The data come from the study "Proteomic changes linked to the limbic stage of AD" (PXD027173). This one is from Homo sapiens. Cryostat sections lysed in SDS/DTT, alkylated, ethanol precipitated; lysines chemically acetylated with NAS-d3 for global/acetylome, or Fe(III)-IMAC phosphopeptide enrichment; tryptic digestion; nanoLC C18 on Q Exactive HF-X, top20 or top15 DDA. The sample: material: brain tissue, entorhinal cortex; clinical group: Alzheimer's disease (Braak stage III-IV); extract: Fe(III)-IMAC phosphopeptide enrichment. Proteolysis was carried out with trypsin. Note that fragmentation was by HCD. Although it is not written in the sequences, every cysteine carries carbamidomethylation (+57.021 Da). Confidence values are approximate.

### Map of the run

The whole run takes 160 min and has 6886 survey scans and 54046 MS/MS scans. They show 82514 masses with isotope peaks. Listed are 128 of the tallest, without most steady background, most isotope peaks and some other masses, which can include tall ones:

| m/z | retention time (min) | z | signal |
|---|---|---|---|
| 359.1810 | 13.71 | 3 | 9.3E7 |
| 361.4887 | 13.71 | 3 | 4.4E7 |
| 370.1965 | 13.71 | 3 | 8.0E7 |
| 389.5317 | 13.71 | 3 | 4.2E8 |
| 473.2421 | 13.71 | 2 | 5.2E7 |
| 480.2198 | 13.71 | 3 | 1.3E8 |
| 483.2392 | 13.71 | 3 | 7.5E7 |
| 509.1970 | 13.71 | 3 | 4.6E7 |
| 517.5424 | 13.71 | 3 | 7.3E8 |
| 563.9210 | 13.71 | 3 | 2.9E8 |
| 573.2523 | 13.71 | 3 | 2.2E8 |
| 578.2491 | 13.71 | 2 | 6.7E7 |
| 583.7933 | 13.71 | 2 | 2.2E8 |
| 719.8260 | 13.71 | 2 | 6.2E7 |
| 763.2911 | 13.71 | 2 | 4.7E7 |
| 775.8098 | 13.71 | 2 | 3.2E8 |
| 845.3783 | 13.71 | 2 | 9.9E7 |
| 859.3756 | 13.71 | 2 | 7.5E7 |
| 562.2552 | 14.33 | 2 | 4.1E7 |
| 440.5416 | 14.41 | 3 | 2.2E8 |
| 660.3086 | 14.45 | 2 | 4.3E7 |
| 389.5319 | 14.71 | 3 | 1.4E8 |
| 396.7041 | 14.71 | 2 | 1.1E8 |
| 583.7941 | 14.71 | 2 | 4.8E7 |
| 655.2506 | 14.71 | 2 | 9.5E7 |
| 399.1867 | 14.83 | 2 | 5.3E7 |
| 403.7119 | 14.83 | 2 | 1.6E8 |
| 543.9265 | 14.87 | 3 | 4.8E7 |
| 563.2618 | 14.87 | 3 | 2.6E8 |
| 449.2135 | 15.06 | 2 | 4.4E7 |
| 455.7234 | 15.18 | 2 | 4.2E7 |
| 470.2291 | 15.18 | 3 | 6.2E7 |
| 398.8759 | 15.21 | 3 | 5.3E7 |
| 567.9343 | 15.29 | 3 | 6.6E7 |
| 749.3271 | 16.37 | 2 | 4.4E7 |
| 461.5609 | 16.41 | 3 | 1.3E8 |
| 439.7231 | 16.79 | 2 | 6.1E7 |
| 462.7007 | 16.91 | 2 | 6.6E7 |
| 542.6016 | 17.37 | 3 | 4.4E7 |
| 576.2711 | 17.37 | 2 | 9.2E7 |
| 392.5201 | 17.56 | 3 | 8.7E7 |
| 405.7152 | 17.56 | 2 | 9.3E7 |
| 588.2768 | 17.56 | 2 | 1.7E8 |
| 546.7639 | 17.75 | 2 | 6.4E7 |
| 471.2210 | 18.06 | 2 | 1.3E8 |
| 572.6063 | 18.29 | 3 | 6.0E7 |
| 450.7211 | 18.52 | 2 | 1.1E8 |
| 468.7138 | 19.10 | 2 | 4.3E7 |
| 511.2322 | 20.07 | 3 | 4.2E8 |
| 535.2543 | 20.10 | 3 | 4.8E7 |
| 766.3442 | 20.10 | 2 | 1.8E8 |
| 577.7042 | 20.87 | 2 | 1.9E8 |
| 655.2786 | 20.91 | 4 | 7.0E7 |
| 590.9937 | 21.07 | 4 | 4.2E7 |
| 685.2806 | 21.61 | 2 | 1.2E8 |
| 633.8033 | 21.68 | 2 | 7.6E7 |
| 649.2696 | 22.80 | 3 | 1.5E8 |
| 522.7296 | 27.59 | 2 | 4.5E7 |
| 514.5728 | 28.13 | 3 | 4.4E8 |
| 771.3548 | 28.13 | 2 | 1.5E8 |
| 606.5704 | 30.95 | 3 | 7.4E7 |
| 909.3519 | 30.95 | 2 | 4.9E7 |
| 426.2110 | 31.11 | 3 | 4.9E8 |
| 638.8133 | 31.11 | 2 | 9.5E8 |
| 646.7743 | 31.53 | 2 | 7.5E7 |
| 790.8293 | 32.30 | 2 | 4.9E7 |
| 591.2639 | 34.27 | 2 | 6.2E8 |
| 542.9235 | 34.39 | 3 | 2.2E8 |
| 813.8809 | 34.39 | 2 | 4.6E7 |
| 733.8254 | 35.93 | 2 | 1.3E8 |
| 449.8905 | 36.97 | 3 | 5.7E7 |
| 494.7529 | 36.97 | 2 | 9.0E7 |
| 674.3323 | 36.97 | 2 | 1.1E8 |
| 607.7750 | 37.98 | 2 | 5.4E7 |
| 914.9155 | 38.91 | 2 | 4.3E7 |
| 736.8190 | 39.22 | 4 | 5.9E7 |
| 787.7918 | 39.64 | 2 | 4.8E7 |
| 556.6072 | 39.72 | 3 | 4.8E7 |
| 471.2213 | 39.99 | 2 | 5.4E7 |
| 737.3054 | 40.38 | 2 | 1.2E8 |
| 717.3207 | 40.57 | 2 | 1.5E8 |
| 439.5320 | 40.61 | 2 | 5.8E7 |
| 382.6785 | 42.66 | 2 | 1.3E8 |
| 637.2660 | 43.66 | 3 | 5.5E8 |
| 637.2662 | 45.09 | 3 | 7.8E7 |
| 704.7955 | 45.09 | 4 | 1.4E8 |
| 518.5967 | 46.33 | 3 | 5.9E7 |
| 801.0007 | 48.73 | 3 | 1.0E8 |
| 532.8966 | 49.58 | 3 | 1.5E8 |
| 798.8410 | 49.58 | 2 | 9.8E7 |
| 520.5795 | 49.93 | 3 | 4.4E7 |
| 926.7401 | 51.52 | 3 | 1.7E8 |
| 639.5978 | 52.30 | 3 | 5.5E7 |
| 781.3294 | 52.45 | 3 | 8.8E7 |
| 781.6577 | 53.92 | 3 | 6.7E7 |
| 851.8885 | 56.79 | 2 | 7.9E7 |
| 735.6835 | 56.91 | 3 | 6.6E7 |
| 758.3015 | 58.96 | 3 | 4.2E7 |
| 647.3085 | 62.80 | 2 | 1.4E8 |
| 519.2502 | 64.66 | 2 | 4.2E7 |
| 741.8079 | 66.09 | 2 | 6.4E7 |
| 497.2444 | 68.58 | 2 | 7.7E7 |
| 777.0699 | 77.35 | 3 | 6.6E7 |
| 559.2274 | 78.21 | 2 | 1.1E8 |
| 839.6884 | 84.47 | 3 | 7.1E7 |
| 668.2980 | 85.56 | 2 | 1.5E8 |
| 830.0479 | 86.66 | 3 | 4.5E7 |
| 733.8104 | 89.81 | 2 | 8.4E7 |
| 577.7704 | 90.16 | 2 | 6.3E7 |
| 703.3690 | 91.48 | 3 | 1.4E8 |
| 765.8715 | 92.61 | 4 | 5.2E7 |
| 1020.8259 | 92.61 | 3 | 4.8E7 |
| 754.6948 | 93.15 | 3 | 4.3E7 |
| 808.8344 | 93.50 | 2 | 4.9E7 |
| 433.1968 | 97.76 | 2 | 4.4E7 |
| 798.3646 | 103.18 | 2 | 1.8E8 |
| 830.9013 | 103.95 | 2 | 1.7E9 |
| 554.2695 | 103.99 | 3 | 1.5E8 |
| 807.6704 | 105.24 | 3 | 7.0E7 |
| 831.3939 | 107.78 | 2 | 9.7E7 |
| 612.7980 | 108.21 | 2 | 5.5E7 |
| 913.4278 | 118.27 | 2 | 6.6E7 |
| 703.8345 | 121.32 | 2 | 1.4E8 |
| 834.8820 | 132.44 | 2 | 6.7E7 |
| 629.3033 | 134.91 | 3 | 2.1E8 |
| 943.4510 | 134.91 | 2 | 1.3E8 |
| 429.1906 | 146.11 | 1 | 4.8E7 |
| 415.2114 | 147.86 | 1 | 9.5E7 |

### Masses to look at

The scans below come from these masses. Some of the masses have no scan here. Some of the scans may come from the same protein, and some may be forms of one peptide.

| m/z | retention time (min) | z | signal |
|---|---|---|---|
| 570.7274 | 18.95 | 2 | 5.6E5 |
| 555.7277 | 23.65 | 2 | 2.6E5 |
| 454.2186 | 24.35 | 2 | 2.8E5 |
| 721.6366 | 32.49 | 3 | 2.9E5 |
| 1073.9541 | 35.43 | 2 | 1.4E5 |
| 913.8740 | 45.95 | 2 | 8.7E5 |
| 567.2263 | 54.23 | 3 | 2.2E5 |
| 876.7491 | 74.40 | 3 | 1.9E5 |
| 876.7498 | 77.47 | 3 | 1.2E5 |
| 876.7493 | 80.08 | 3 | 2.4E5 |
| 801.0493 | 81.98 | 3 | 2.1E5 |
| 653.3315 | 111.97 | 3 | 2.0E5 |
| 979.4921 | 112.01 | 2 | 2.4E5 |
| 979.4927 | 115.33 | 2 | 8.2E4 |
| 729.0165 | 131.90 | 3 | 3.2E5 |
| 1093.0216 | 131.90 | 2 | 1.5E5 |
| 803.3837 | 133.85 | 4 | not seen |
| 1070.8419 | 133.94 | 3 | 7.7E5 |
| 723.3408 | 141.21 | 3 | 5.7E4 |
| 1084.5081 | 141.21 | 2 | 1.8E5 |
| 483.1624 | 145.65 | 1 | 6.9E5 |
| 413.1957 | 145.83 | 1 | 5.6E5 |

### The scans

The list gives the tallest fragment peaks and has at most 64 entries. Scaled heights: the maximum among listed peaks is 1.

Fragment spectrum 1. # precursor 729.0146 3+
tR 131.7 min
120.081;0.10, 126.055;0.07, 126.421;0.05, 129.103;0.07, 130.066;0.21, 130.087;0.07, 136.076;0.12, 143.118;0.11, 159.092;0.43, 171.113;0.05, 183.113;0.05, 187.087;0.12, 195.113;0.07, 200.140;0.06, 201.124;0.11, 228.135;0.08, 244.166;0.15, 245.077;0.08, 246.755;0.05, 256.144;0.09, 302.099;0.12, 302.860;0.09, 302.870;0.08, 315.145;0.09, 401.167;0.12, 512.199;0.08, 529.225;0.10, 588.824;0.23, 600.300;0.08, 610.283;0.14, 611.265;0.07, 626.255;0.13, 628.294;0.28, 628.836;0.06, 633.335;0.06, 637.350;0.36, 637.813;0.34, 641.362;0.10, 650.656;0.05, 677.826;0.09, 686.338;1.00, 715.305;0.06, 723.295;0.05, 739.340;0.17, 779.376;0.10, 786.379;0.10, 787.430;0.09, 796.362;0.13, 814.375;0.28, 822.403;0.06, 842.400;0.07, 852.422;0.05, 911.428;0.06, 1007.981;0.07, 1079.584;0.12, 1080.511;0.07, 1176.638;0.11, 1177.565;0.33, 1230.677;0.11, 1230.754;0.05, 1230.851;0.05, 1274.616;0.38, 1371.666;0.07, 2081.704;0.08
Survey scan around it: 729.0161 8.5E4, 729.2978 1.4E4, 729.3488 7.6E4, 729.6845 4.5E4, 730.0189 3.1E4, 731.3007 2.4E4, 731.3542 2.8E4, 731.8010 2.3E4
Annotated peaks: 244.166 y2 +PK; 626.255 y5 +SQS[+79.9663]; 739.340 y6 +L; 852.422 y7 +L; 1080.511 y9 +NN; 1177.565 y10 +P; 1274.616 y11 +P; 637.813 y11^2+; 1371.666 y12 +P; 686.338 y12^2+; 779.376 y13^2+ +W; 228.135 b2 +QV; 529.225 b5 +DEG; 628.294 b6 +V; 814.375 b7 +W; 911.428 b8 +P; 129.103 y1-H2O; 130.087 y1-NH3; 641.362 y6-H3PO4; 1079.584 y10-H3PO4; 1176.638 y11-H3PO4; 588.824 y11-H3PO4^2+; 637.350 y12-H3PO4^2+; 677.826 y12-NH3^2+; 512.199 b5-NH3; 610.283 b6-H2O; 611.265 b6-NH3; 796.362 b7-H2O; 200.140 a2; 600.300 a6; 786.379 a7; 183.113 internal LS-H2O; 195.113 internal PP; 201.124 internal LS; 245.077 internal DE; 302.099 internal DEG; 401.167 internal VDEG; 633.335 internal PPPNNL; 159.092 immonium W
Leading candidate: QVDEGVWPPPNNLLSQS[+79.9663]PK, 0.85; QVDEGVWPPPNNLLS[+79.9663]QSPK, 0.10
The peaks do not settle the modification site.
Protein: SRC kinase signaling inhibitor 1 (SRCIN1, Q9C0H9)

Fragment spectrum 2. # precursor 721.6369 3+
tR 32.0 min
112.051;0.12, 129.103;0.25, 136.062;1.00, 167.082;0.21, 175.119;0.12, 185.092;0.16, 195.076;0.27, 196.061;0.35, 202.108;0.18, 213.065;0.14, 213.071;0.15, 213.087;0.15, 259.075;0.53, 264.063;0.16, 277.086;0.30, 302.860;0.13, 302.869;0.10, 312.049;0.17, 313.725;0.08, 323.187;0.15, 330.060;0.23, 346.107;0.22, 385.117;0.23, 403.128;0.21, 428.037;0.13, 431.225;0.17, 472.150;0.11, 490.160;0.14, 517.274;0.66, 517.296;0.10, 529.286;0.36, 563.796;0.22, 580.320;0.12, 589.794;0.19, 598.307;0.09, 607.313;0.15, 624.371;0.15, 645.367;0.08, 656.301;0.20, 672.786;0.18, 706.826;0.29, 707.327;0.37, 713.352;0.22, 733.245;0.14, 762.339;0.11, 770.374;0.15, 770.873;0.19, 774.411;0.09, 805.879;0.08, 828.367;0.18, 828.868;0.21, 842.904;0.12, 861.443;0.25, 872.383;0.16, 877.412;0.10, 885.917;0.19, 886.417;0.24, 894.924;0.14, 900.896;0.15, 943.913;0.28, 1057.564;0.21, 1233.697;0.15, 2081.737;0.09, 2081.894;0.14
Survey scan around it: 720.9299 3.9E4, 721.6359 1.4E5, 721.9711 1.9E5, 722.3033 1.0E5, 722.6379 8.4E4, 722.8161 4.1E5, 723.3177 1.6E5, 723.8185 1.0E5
Annotated peaks: 175.119 y1 +R; 517.274 y5; 645.367 y6 +K; 323.187 y6^2+; 774.411 y7 +E; 861.443 y8 +S; 431.225 y8^2+; 1057.564 y10 +PV; 529.286 y10^2+; 656.301 y12^2+ +SS[+79.9663]; 706.826 y13^2+ +T; 828.367 y15^2+ +NE; 943.913 y18^2+ +SGS; 277.086 b2 +EM[+15.9949]; 563.796 y11-H3PO4^2+; 607.313 y12-H3PO4^2+; 762.339 y14-H2O^2+; 894.924 y18-H3PO4^2+; 213.087 b2-CH4SO; 259.075 b2-H2O; 346.107 b3-H2O; 403.128 b4-H2O; 490.160 b5-H2O; 733.245 b7-H2O; 167.082 internal PS-H2O; 185.092 internal PS; 707.327 y13^2+ M+1; 828.868 y15^2+ M+1
Leading candidate: EM[+15.9949]SGSNETSS[+79.9663]PVSEKPSASR, 0.95
Protein: SRC kinase signaling inhibitor 1 (SRCIN1, Q9C0H9)

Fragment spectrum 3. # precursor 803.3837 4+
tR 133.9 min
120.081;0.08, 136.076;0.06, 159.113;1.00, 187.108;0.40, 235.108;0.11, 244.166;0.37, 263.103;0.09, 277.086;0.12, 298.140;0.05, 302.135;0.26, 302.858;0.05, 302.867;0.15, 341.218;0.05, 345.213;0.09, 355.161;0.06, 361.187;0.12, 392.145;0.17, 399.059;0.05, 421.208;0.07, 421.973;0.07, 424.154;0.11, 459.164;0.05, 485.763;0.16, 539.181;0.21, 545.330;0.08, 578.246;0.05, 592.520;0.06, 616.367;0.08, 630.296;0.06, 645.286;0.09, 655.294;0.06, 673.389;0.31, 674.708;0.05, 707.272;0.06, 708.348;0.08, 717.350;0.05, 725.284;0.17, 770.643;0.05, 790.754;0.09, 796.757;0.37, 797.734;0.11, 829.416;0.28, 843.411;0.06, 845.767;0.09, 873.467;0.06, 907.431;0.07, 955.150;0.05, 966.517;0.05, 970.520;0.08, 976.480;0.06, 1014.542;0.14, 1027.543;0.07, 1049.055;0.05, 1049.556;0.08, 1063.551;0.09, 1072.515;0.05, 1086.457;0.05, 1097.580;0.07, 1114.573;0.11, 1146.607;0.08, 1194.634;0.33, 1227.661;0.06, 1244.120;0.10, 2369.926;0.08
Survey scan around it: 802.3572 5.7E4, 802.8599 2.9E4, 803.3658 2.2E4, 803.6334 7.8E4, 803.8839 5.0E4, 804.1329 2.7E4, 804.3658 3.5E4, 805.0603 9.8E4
Annotated peaks: 244.166 y2 +PK; 345.213 y3 +T; 545.330 y5 +SL; 616.367 y6 +A; 673.389 y7 +G; 873.467 y9 +AE; 970.520 y10 +P; 485.763 y10^2+; 1027.543 y11 +G; 1114.573 y12 +S; 1227.661 y13 +L; 1014.542 y20^2+; 829.416 y24^3+; 187.108 b2 +SV; 302.135 b3 +D; 578.246 b5 +FE; 725.284 b6 +M[+15.9949]; 1049.055 y21-H3PO4^2+; 1097.580 y22-H3PO4^2+; 1194.634 y24-H3PO4^2+; 707.272 b6-H2O; 159.113 a2; 235.108 internal DF-CO; 263.103 internal DF; 277.086 internal EM[+15.9949]; 298.140 internal PAE; 341.218 internal LNL; 355.161 internal GPAE; 392.145 internal DFE; 424.154 internal FEM[+15.9949]; 459.164 internal PPPS[+79.9663]; 539.181 internal DFEM[+15.9949]; 120.081 immonium F; 1049.556 y21-H3PO4^2+ M+1
Leading candidate: SVDFEM[+15.9949]PPPS[+79.9663]PPLNLHELSGPAEGASLTPK, 0.99
Protein: SRC kinase signaling inhibitor 1 (SRCIN1, Q9C0H9)

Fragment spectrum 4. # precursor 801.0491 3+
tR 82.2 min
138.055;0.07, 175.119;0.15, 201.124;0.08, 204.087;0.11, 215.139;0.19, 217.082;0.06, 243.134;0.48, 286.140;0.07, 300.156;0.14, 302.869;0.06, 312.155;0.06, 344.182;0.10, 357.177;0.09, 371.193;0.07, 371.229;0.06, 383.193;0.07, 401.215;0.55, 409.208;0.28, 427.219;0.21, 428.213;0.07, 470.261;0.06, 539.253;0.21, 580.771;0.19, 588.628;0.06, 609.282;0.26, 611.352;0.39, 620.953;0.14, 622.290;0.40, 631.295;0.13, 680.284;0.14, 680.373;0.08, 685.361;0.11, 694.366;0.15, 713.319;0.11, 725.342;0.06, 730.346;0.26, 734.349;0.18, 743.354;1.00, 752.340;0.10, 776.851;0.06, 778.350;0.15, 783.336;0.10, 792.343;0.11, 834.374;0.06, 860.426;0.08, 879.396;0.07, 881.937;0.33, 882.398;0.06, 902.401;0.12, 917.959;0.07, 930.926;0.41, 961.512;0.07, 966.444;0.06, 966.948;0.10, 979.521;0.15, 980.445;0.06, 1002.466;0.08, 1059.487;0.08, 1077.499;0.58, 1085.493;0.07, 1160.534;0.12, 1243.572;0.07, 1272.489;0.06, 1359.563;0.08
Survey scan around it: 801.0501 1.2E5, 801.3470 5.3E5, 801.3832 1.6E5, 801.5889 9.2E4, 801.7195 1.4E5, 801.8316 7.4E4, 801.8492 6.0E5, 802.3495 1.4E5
Annotated peaks: 175.119 y1 +R; 860.426 y8; 776.851 y14^2+; 882.398 y17^2+ +PGG; 930.926 y18^2+ +P; 966.444 y19^2+ +A; 300.156 b3 +LAD; 470.261 b5 +VA; 881.937 y18-H3PO4^2+; 966.948 y19^2+ M+1
Leading candidate: LADVAAPPGGPPPPHS[+79.9663]PYSGPPSR, 0.85
Protein: SRC kinase signaling inhibitor 1 (SRCIN1, Q9C0H9)

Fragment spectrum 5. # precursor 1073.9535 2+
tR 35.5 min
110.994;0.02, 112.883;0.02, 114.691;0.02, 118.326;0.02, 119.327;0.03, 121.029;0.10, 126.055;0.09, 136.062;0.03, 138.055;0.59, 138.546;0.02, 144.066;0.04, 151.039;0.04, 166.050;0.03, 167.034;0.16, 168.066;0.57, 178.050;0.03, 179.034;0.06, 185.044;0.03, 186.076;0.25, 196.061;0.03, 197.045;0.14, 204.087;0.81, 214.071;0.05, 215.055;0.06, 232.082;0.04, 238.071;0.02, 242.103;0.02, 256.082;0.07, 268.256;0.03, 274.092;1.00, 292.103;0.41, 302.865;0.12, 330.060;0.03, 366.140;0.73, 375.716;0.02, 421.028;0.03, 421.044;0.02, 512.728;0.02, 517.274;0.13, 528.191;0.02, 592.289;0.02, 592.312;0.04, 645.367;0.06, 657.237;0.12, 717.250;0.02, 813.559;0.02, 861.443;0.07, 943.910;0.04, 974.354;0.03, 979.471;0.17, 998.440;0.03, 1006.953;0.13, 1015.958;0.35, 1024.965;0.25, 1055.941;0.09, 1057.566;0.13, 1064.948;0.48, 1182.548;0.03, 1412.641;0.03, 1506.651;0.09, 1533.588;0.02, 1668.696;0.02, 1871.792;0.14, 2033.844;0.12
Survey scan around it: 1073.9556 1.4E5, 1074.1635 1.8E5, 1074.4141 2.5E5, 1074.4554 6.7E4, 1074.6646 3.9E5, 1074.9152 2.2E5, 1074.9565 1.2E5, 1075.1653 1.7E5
Relative to scan 2, the neutral mass is about 16.00 Da lighter. The peaks in common include that scan's y5, y6, y8, y10 and y18^2+.
Annotated peaks: 517.274 y5; 645.367 y6 +K; 861.443 y8 +SE; 1057.566 y10 +PV; 1412.641 y13 +TSS[+79.9663]; 943.910 y18^2+; 717.250 b7-H2O; 1024.965 precursor-H3PO4^2+; 1064.948 precursor-H2O^2+
Leading candidate: EMSGSNETSS[+79.9663]PVSEKPSASR, 0.55; EMSGSNET[+79.9663]SSPVSEKPSASR, 0.15; EMSGSNETS[+79.9663]SPVSEKPSASR, 0.15
The peaks do not settle the modification site.
Protein: SRC kinase signaling inhibitor 1 (SRCIN1, Q9C0H9)

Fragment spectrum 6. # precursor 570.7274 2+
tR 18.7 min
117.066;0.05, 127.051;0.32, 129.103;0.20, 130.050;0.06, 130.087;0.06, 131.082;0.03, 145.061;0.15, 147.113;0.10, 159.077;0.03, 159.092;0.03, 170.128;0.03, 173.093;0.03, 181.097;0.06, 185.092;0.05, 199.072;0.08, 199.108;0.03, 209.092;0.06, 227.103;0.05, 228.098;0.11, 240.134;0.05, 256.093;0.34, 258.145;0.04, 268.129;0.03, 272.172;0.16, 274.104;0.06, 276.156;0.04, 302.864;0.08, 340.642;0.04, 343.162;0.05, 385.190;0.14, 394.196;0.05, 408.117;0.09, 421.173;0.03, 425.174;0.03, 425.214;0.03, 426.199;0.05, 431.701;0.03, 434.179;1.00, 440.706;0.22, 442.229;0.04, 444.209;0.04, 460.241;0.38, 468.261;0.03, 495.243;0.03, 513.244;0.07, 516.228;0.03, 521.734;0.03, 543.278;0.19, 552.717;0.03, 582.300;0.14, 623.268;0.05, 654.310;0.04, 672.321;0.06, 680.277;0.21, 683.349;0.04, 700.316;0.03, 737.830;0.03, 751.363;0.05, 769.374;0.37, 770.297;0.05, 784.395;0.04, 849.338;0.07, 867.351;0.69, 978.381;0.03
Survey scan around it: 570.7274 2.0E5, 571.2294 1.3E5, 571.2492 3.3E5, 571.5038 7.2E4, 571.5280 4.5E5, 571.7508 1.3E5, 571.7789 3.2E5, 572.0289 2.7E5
Annotated peaks: 147.113 y1 +K; 276.156 y2 +E; 460.241 y4 +PS; 770.297 y6 +ET[+79.9663]; 867.351 y7 +P; 434.179 y7^2+; 145.061 b2 +GS; 274.104 b3 +E; 129.103 y1-H2O; 130.087 y1-NH3; 258.145 y2-H2O; 442.229 y4-H2O; 543.278 y5-H3PO4; 672.321 y6-H3PO4; 769.374 y7-H3PO4; 849.338 y7-H2O; 385.190 y7-H3PO4^2+; 425.174 y7-H2O^2+; 978.381 y8-H2O; 127.051 b2-H2O; 256.093 b3-H2O; 117.066 a2; 521.734 precursor-H3PO4^2+; 185.092 internal PS; 199.108 internal EP-CO; 209.092 internal EP-H2O; 227.103 internal EP; 408.117 internal PET[+79.9663]
Leading candidate: GSEPET[+79.9663]PSEK, 0.99
Protein: SRC kinase signaling inhibitor 1 (SRCIN1, Q9C0H9)

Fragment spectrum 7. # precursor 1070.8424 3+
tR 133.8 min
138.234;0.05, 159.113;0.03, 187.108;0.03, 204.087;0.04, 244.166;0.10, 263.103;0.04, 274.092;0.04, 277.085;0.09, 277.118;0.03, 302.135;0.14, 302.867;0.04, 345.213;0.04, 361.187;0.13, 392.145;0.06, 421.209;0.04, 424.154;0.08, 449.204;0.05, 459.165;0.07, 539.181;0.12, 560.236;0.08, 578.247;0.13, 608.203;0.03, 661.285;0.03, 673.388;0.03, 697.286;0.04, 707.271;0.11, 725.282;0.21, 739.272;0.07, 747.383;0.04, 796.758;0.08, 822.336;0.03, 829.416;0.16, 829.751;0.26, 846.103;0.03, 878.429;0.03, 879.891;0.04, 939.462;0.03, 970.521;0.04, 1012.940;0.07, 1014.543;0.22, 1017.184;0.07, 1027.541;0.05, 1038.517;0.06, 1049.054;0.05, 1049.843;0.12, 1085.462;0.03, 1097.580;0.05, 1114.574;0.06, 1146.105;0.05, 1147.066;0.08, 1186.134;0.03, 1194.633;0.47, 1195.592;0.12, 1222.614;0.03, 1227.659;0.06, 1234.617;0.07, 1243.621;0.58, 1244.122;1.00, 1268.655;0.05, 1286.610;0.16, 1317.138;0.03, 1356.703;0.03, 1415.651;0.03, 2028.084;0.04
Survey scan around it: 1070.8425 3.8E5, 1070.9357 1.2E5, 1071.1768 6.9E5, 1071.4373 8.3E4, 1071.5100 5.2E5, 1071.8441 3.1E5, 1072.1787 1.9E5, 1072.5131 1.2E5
The same neutral mass as scan 3, at another charge and at about the same time. Shared peaks include scan 3's y2, y3, y7, y10, y11, y12, y13 and y20^2+.
Annotated peaks: 244.166 y2 +PK; 345.213 y3 +T; 673.388 y7; 970.521 y10 +PAE; 1027.541 y11 +G; 1114.574 y12 +S; 1227.659 y13 +L; 1356.703 y14 +E; 747.383 y15^2+ +H; 2028.084 y20; 1014.543 y20^2+; 1243.621 y24^2+; 1317.138 y25^2+ +M[+15.9949]; 187.108 b2 +SV; 302.135 b3 +D; 449.204 b4 +F; 578.247 b5 +E; 725.282 b6 +M[+15.9949]; 822.336 b7 +P; 1049.054 y21-H3PO4^2+; 1097.580 y22-H3PO4^2+; 1146.105 y23-H3PO4^2+; 1194.633 y24-H3PO4^2+; 1234.617 y24-H2O^2+; 560.236 b5-H2O; 661.285 b6-CH4SO; 707.271 b6-H2O; 1085.462 b10-H3PO4; 159.113 a2; 421.209 a4; 697.286 a6; 263.103 internal DF; 277.085 internal EM[+15.9949]; 277.118 internal FE; 392.145 internal DFE; 424.154 internal FEM[+15.9949]; 459.165 internal PPPS[+79.9663]; 539.181 internal DFEM[+15.9949]; 1244.122 y24^2+ M+1
Leading candidate: SVDFEM[+15.9949]PPPS[+79.9663]PPLNLHELSGPAEGASLTPK, 0.99
Protein: SRC kinase signaling inhibitor 1 (SRCIN1, Q9C0H9)

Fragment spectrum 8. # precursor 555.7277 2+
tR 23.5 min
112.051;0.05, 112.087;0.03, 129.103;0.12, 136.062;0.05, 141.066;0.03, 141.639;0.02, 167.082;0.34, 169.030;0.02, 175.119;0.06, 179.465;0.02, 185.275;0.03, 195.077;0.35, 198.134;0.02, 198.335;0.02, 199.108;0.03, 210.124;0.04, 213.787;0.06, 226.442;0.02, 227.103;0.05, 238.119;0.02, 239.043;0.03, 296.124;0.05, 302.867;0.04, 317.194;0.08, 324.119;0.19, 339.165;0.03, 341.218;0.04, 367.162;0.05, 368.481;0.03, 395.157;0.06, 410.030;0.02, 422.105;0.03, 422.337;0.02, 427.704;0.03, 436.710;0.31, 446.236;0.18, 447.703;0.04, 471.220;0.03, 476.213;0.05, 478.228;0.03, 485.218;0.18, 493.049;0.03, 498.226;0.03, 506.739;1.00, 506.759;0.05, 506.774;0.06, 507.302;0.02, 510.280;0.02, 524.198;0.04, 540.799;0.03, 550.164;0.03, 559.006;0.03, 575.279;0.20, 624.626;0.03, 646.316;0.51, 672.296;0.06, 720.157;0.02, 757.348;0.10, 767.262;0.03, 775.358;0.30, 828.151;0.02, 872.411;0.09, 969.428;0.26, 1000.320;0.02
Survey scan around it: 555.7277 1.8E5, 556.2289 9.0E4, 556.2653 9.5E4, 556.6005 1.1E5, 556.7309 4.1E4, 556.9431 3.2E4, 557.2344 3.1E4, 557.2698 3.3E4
Annotated peaks: 175.119 y1 +R; 317.194 y3 +AA; 446.236 y4 +E; 575.279 y5 +E; 646.316 y6 +A; 775.358 y7 +E; 872.411 y8 +P; 436.710 y8^2+; 239.043 b2 +AS[+79.9663]; 757.348 y7-H2O; 427.704 y8-H2O^2+; 471.220 y9-H3PO4^2+; 141.066 b2-H3PO4; 238.119 b3-H3PO4; 367.162 b4-H3PO4; 506.739 precursor-H3PO4^2+; 199.108 internal PE-CO; 227.103 internal PE; 112.087 immonium R-NH3
Leading candidate: AS[+79.9663]PEAEEAAR, 0.99
Protein: Sprouty-related, EVH1 domain-containing protein 3 (SPRED3, Q2MJR0)

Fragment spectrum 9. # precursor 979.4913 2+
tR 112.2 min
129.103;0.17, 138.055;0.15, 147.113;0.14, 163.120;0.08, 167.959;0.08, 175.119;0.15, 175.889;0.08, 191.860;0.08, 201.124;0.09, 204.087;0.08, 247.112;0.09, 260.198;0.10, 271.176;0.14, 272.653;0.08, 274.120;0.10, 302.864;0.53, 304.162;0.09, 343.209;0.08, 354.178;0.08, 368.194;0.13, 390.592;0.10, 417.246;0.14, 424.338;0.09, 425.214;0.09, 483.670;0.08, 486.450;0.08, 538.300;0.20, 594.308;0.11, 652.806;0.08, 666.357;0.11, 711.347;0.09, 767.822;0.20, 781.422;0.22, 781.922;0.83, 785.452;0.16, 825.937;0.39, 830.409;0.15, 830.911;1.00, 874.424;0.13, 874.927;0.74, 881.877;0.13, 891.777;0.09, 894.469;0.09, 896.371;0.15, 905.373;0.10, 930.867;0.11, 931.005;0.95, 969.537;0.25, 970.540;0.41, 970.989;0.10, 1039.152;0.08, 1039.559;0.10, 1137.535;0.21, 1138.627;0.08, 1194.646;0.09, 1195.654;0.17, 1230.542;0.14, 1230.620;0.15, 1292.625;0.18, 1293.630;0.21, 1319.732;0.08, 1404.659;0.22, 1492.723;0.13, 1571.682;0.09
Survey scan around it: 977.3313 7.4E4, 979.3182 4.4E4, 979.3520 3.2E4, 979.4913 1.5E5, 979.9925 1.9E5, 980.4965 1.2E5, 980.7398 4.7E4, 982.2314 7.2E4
Annotated peaks: 175.119 y1 +R; 304.162 y2 +E; 417.246 y3 +L; 785.452 y7; 969.537 y9 +PS; 1292.625 y12 +GVS[+79.9663]; 830.409 y16^2+; 538.300 b7; 666.357 b8 +Q; 1194.646 y12-H3PO4; 781.422 y16-H3PO4^2+; 1293.630 y12 M+1
Leading candidate: LGGAPAAQGVS[+79.9663]PSPSAILER, 0.90
Protein: SRC kinase signaling inhibitor 1 (SRCIN1, Q9C0H9)

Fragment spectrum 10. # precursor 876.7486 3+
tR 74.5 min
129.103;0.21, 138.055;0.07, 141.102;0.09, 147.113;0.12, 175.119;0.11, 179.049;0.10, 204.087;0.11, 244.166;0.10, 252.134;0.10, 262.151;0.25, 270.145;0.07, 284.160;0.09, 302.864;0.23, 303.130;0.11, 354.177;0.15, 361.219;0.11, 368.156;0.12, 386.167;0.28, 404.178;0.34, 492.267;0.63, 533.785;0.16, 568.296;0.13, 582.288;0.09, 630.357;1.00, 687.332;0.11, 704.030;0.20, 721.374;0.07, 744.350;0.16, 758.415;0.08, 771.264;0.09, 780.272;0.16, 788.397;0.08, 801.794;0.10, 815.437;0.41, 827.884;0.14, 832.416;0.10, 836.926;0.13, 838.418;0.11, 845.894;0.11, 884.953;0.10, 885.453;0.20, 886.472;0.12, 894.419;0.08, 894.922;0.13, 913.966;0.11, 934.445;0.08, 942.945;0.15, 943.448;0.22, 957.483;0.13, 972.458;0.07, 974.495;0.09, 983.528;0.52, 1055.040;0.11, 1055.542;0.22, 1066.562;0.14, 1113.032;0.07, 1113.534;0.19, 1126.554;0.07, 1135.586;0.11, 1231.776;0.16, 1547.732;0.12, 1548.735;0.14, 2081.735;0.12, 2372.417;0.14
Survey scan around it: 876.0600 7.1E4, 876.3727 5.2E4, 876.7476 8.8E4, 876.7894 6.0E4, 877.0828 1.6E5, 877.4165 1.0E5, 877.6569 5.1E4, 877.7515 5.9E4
Annotated peaks: 175.119 y1 +R; 262.151 y2 +S; 361.219 y3 +V; 630.357 y6 +PTA; 758.415 y7 +Q; 815.437 y8 +G; 886.472 y9 +A; 983.528 y10 +P; 492.267 y10^2+; 845.894 y17^2+; 894.419 y18^2+ +P; 942.945 y19^2+ +P; 1113.032 y23^2+; 303.130 b4; 404.178 b5 +T; 687.332 b8 +PVS; 744.350 b9 +G; 1066.562 y11-H3PO4; 533.785 y11-H3PO4^2+; 386.167 b5-H2O; 582.288 b7-H2O; 1547.732 b18-H3PO4; 252.134 internal GPP; 270.145 internal ATP; 284.160 internal PVS; 354.177 internal PAGQ; 894.922 y18^2+ M+1; 943.448 y19^2+ M+1; 1113.534 y23^2+ M+1; 1548.735 b18-H3PO4 M+1
Leading candidate: SSGATPVSGPPPPSASST[+79.9663]PAGQPTAVSR, 0.80; SSGATPVSGPPPPSAS[+79.9663]STPAGQPTAVSR, 0.05
The peaks do not settle the modification site.
Protein: SRC kinase signaling inhibitor 1 (SRCIN1, Q9C0H9)

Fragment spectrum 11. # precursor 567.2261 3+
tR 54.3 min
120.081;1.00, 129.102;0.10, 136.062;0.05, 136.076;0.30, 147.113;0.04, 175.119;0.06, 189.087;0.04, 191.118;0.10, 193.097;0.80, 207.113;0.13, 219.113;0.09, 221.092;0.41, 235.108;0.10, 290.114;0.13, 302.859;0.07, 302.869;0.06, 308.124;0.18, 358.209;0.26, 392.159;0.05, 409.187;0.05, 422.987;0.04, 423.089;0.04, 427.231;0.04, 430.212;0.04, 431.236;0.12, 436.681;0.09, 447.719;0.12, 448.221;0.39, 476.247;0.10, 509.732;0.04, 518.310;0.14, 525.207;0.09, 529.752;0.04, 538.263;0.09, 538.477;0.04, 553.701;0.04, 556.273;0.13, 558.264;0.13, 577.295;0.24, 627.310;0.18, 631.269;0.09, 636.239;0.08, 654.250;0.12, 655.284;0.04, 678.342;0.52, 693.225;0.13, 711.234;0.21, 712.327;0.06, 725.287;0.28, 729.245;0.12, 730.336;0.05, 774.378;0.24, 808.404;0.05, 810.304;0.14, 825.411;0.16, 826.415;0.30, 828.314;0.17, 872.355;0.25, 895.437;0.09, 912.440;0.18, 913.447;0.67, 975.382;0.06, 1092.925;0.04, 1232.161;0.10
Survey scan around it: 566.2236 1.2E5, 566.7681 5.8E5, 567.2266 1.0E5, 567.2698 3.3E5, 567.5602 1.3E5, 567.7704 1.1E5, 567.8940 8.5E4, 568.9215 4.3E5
Annotated peaks: 147.113 y1 +K; 358.209 y4 +PGG; 525.207 y5 +S[+79.9663]; 654.250 y6 +E; 725.287 y7 +A; 872.355 y8 +F; 436.681 y8^2+; 729.245 b7; 828.314 b8 +V; 975.382 b9 +F; 129.102 y1-H2O; 427.231 y5-H3PO4; 556.273 y6-H3PO4; 636.239 y6-H2O; 627.310 y7-H3PO4; 774.378 y8-H3PO4; 631.269 b7-H3PO4; 711.234 b7-H2O; 730.336 b8-H3PO4; 810.304 b8-H2O; 120.081 immonium F
Leading candidate: KDSGS[+79.9663]SSVFAES[+79.9663]PGGK, 0.50; KDS[+79.9663]GSSSVFAES[+79.9663]PGGK, 0.25; KDSGSS[+79.9663]SVFAES[+79.9663]PGGK, 0.15
The peaks do not settle the modification site.
Protein: SRC kinase signaling inhibitor 1 (SRCIN1, Q9C0H9)
Apparently also in the isolation window: GYSFTTTAER/2 at m/z 566.77, with 175.119 y1; 221.092 b2; 308.124 b3; 476.247 y4; 577.295 y5; 678.342 y6; 825.411 y7; 912.440 y8

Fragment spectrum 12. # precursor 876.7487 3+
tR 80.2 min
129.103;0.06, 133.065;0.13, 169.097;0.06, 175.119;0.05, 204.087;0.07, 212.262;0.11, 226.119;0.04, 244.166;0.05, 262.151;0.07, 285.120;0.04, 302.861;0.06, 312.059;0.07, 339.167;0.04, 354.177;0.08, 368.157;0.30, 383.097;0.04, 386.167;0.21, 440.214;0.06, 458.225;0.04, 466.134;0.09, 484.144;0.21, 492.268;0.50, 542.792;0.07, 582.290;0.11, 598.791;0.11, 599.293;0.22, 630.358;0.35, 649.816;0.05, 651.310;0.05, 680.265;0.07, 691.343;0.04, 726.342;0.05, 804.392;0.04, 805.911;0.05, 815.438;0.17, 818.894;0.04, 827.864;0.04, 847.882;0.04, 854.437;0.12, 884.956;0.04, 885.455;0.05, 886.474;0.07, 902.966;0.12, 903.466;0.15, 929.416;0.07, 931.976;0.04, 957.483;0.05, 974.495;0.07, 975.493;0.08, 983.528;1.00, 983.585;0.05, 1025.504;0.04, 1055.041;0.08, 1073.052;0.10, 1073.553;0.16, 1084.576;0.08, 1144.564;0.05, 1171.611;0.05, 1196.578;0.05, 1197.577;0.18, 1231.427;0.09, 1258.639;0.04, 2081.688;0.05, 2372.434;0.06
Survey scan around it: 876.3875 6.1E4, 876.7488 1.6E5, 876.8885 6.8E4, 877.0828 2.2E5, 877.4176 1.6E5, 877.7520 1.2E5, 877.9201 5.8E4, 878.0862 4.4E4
Annotated peaks: 175.119 y1 +R; 262.151 y2 +S; 630.358 y6; 815.438 y8 +GQ; 886.474 y9 +A; 983.528 y10 +P; 492.268 y10^2+; 1084.576 y11 +T; 542.792 y11^2+; 1171.611 y12 +S; 1258.639 y13 +S; 805.911 y17^2+; 854.437 y18^2+ +P; 902.966 y19^2+ +P; 1073.052 y23^2+; 312.059 b3 +SS[+79.9663]G; 383.097 b4 +A; 484.144 b5 +T; 680.265 b7 +PV; 285.120 b4-H3PO4; 386.167 b5-H3PO4; 466.134 b5-H2O; 582.290 b7-H3PO4; 726.342 b9-H3PO4; 169.097 internal PA; 226.119 internal QP; 339.167 internal SGPP; 354.177 internal PAGQ; 440.214 internal PPSAS; 903.466 y19^2+ M+1; 1073.553 y23^2+ M+1
Leading candidate: SS[+79.9663]GATPVSGPPPPSASSTPAGQPTAVSR, 0.55; S[+79.9663]SGATPVSGPPPPSASSTPAGQPTAVSR, 0.45
The peaks do not settle the modification site.
Protein: SRC kinase signaling inhibitor 1 (SRCIN1, Q9C0H9)

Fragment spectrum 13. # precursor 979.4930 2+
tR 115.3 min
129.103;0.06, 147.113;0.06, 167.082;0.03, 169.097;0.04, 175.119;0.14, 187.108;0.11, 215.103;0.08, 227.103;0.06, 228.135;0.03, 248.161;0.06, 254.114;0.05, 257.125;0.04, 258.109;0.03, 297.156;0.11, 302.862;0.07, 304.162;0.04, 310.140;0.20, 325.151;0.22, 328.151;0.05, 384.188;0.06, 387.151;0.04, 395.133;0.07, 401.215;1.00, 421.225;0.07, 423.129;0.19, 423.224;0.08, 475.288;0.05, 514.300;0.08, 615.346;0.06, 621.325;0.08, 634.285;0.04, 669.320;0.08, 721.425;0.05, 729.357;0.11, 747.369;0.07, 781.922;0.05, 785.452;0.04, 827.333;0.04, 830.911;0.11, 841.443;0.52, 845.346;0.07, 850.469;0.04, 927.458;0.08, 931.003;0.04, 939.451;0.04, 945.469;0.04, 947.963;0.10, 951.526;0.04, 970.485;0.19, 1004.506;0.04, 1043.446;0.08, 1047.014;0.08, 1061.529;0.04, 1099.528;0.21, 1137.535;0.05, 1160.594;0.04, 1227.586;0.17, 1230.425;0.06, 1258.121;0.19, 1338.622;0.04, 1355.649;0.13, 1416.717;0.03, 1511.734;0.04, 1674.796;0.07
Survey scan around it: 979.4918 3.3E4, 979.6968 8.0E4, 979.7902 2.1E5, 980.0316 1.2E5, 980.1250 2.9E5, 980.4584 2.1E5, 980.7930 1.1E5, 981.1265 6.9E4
Annotated peaks: 175.119 y1 +R; 304.162 y2 +E; 785.452 y7; 228.135 b3 +LGG; 951.526 y9-H2O; 970.485 precursor-H2O^2+
Leading candidate: LGGAPAAQGVS[+79.9663]PSPSAILER, 0.35; LGGAPAAQGVSPS[+79.9663]PSAILER, 0.25
The peaks do not settle the modification site.
Protein: SRC kinase signaling inhibitor 1 (SRCIN1, Q9C0H9), if the peptide is right

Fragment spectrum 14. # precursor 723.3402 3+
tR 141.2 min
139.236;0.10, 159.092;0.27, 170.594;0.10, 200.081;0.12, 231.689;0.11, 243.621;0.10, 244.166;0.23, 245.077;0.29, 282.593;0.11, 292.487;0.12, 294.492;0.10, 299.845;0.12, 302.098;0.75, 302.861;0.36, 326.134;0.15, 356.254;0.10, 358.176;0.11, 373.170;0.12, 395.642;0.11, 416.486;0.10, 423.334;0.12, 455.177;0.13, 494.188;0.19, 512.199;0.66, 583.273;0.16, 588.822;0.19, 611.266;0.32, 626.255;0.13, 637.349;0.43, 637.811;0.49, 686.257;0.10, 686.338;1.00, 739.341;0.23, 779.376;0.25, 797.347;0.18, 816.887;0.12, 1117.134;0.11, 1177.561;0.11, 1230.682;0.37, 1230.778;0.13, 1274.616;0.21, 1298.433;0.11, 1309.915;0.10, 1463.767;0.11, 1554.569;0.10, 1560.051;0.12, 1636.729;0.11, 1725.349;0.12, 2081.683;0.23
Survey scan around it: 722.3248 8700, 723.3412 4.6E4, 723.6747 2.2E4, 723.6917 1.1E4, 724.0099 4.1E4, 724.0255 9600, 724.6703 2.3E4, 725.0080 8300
Against scan 1, the neutral mass is about 17.02 Da lighter. The peaks in common include that scan's y2, y5, y6, y10, y11, y11^2+, y12^2+ and y13^2+. Shifted by that mass: scan 1's b5 to 512.199, b6 to 611.266, b7 to 797.347.
Annotated peaks: 244.166 y2 +PK; 626.255 y5 +SQS[+79.9663]; 739.341 y6 +L; 1177.561 y10; 1274.616 y11 +P; 637.811 y11^2+; 686.338 y12^2+ +P; 779.376 y13^2+ +W; 326.134 b3 +[-17.0265]-QVD; 455.177 b4 +E; 512.199 b5 +G; 611.266 b6 +V; 797.347 b7 +W; 588.822 y11-H3PO4^2+; 637.349 y12-H3PO4^2+; 494.188 b5-H2O; 583.273 a6; 245.077 internal DE; 302.098 internal DEG; 159.092 immonium W
Leading candidate: [-17.0265]-QVDEGVWPPPNNLLSQS[+79.9663]PK, 0.85; [-17.0265]-QVDEGVWPPPNNLLS[+79.9663]QSPK, 0.15
The peaks do not settle the modification site.
Protein: SRC kinase signaling inhibitor 1 (SRCIN1, Q9C0H9)

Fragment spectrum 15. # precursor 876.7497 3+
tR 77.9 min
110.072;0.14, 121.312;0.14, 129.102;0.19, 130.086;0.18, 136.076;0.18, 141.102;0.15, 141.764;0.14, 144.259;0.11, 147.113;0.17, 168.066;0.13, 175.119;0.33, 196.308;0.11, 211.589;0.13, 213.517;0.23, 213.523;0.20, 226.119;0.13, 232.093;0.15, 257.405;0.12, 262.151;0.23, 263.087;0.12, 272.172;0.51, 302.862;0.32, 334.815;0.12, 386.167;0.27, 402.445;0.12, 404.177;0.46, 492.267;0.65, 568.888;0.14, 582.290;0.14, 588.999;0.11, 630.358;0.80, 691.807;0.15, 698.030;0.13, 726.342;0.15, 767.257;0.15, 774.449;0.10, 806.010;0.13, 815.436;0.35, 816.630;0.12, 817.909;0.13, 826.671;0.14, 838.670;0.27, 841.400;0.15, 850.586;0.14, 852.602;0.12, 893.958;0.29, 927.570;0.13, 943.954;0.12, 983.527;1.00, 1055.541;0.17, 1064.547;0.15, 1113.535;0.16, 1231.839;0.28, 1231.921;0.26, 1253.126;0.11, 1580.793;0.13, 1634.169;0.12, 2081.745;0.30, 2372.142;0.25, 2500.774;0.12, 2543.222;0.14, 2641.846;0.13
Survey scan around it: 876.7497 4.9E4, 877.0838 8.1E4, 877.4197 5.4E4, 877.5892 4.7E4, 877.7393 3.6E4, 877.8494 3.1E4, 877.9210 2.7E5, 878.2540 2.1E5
Annotated peaks: 175.119 y1 +R; 262.151 y2 +S; 630.358 y6; 815.436 y8 +GQ; 983.527 y10 +PA; 492.267 y10^2+; 232.093 b3 +SSG; 404.177 b5 +AT; 841.400 b10; 893.958 y19-H3PO4^2+; 386.167 b5-H2O; 582.290 b7-H2O; 726.342 b9-H2O; 226.119 internal PAG
Leading candidate: SSGATPVSGPPPPSAS[+79.9663]STPAGQPTAVSR, 0.35; SSGATPVSGPPPPSASS[+79.9663]TPAGQPTAVSR, 0.20; SSGATPVSGPPPPS[+79.9663]ASSTPAGQPTAVSR, 0.20; SSGATPVSGPPPPSASST[+79.9663]PAGQPTAVSR, 0.15
The peaks do not settle the modification site.
Protein: SRC kinase signaling inhibitor 1 (SRCIN1, Q9C0H9)

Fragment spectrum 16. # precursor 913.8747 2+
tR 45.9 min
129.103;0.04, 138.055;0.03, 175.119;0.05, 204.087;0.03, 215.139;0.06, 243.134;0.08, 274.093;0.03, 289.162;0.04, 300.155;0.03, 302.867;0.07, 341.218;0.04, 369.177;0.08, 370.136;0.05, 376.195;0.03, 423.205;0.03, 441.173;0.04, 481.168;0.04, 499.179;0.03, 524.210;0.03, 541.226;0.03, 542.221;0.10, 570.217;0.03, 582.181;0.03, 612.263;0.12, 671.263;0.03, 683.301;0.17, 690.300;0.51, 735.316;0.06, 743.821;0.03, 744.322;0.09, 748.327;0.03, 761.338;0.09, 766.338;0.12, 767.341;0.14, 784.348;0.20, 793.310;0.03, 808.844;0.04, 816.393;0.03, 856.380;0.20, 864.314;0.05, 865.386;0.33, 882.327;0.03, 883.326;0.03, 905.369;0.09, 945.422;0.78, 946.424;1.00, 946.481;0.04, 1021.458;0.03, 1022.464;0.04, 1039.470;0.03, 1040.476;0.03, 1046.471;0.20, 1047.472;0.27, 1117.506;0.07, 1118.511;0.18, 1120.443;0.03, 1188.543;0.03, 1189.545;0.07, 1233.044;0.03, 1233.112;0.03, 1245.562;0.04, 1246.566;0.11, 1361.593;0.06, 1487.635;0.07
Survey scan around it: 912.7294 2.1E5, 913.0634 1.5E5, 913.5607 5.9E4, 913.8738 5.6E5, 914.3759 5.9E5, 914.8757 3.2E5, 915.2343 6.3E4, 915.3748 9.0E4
Annotated peaks: 175.119 y1 +R; 289.162 y3 +GG; 376.195 y4 +S; 690.300 y7 +PCG; 761.338 y8 +A; 945.422 y10 +PS; 1046.471 y11 +T; 1117.506 y12 +A; 1188.543 y13 +A; 1245.562 y14 +G; 243.134 b2 +IE; 300.155 b3 +G; 582.181 b5 +S[+79.9663]N[+0.9840]; 882.327 b9; 743.821 y17-H3PO4^2+; 369.177 b4-H3PO4; 541.226 b6-H3PO4; 612.263 b7-H3PO4; 683.301 b8-H3PO4; 784.348 b9-H3PO4; 864.314 b9-H2O; 1039.470 b12-H3PO4; 215.139 a2; 883.326 b9 M+1; 1040.476 b12-H3PO4 M+1
Leading candidate: IEGS[+79.9663]N[+0.9840]GAATPSAPCGSGGR, 0.90
Protein: SRC kinase signaling inhibitor 1 (SRCIN1, Q9C0H9)

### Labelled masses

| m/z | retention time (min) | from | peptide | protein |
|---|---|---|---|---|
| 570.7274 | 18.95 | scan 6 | GSEPET[+79.9663]PSEK | SRCIN1 |
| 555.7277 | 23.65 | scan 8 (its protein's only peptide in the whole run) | AS[+79.9663]PEAEEAAR | SPRED3 (rests on one peptide) |
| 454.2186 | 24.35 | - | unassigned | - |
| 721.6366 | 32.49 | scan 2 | EM[+15.9949]SGSNETSS[+79.9663]PVSEKPSASR | SRCIN1 |
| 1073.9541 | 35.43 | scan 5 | EMSGSNETSS[+79.9663]PVSEKPSASR (site uncertain) | SRCIN1 |
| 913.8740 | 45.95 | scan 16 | IEGS[+79.9663]N[+0.9840]GAATPSAPCGSGGR | SRCIN1 |
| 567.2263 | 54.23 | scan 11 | KDSGS[+79.9663]SSVFAES[+79.9663]PGGK (site uncertain) | SRCIN1 |
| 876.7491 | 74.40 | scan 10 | SSGATPVSGPPPPSASST[+79.9663]PAGQPTAVSR (site uncertain) | SRCIN1 |
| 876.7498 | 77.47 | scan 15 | SSGATPVSGPPPPSAS[+79.9663]STPAGQPTAVSR (site uncertain) | SRCIN1 |
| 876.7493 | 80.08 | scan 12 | SS[+79.9663]GATPVSGPPPPSASSTPAGQPTAVSR (site uncertain) | SRCIN1 |
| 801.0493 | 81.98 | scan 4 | LADVAAPPGGPPPPHS[+79.9663]PYSGPPSR | SRCIN1 |
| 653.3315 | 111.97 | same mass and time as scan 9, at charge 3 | LGGAPAAQGVS[+79.9663]PSPSAILER | SRCIN1 |
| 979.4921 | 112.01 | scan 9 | LGGAPAAQGVS[+79.9663]PSPSAILER | SRCIN1 |
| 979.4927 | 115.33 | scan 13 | LGGAPAAQGVS[+79.9663]PSPSAILER (only a guess) | SRCIN1, if the peptide is right |
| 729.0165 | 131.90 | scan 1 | QVDEGVWPPPNNLLSQS[+79.9663]PK (site uncertain) | SRCIN1 |
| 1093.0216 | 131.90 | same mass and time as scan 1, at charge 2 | QVDEGVWPPPNNLLSQS[+79.9663]PK (site uncertain) | SRCIN1 |
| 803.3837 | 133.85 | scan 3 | SVDFEM[+15.9949]PPPS[+79.9663]PPLNLHELSGPAEGASLTPK | SRCIN1 |
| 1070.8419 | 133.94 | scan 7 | SVDFEM[+15.9949]PPPS[+79.9663]PPLNLHELSGPAEGASLTPK | SRCIN1 |
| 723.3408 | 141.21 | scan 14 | [-17.0265]-QVDEGVWPPPNNLLSQS[+79.9663]PK (site uncertain) | SRCIN1 |
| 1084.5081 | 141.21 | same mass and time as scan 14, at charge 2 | [-17.0265]-QVDEGVWPPPNNLLSQS[+79.9663]PK (site uncertain) | SRCIN1 |
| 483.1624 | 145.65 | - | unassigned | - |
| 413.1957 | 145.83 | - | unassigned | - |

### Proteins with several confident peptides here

- Scans 1, 2, 3, 4, 5, 6, 7, 9, 10, 11, 12, 14, 15 and 16: 9 peptides of SRC kinase signaling inhibitor 1 (SRCIN1, Q9C0H9). These scans cover residues 352-371, 478-501, 511-526, 591-647, 828-846, 857-886 and 1146-1165 of its 1183 residues. Scan 13 may belong here too.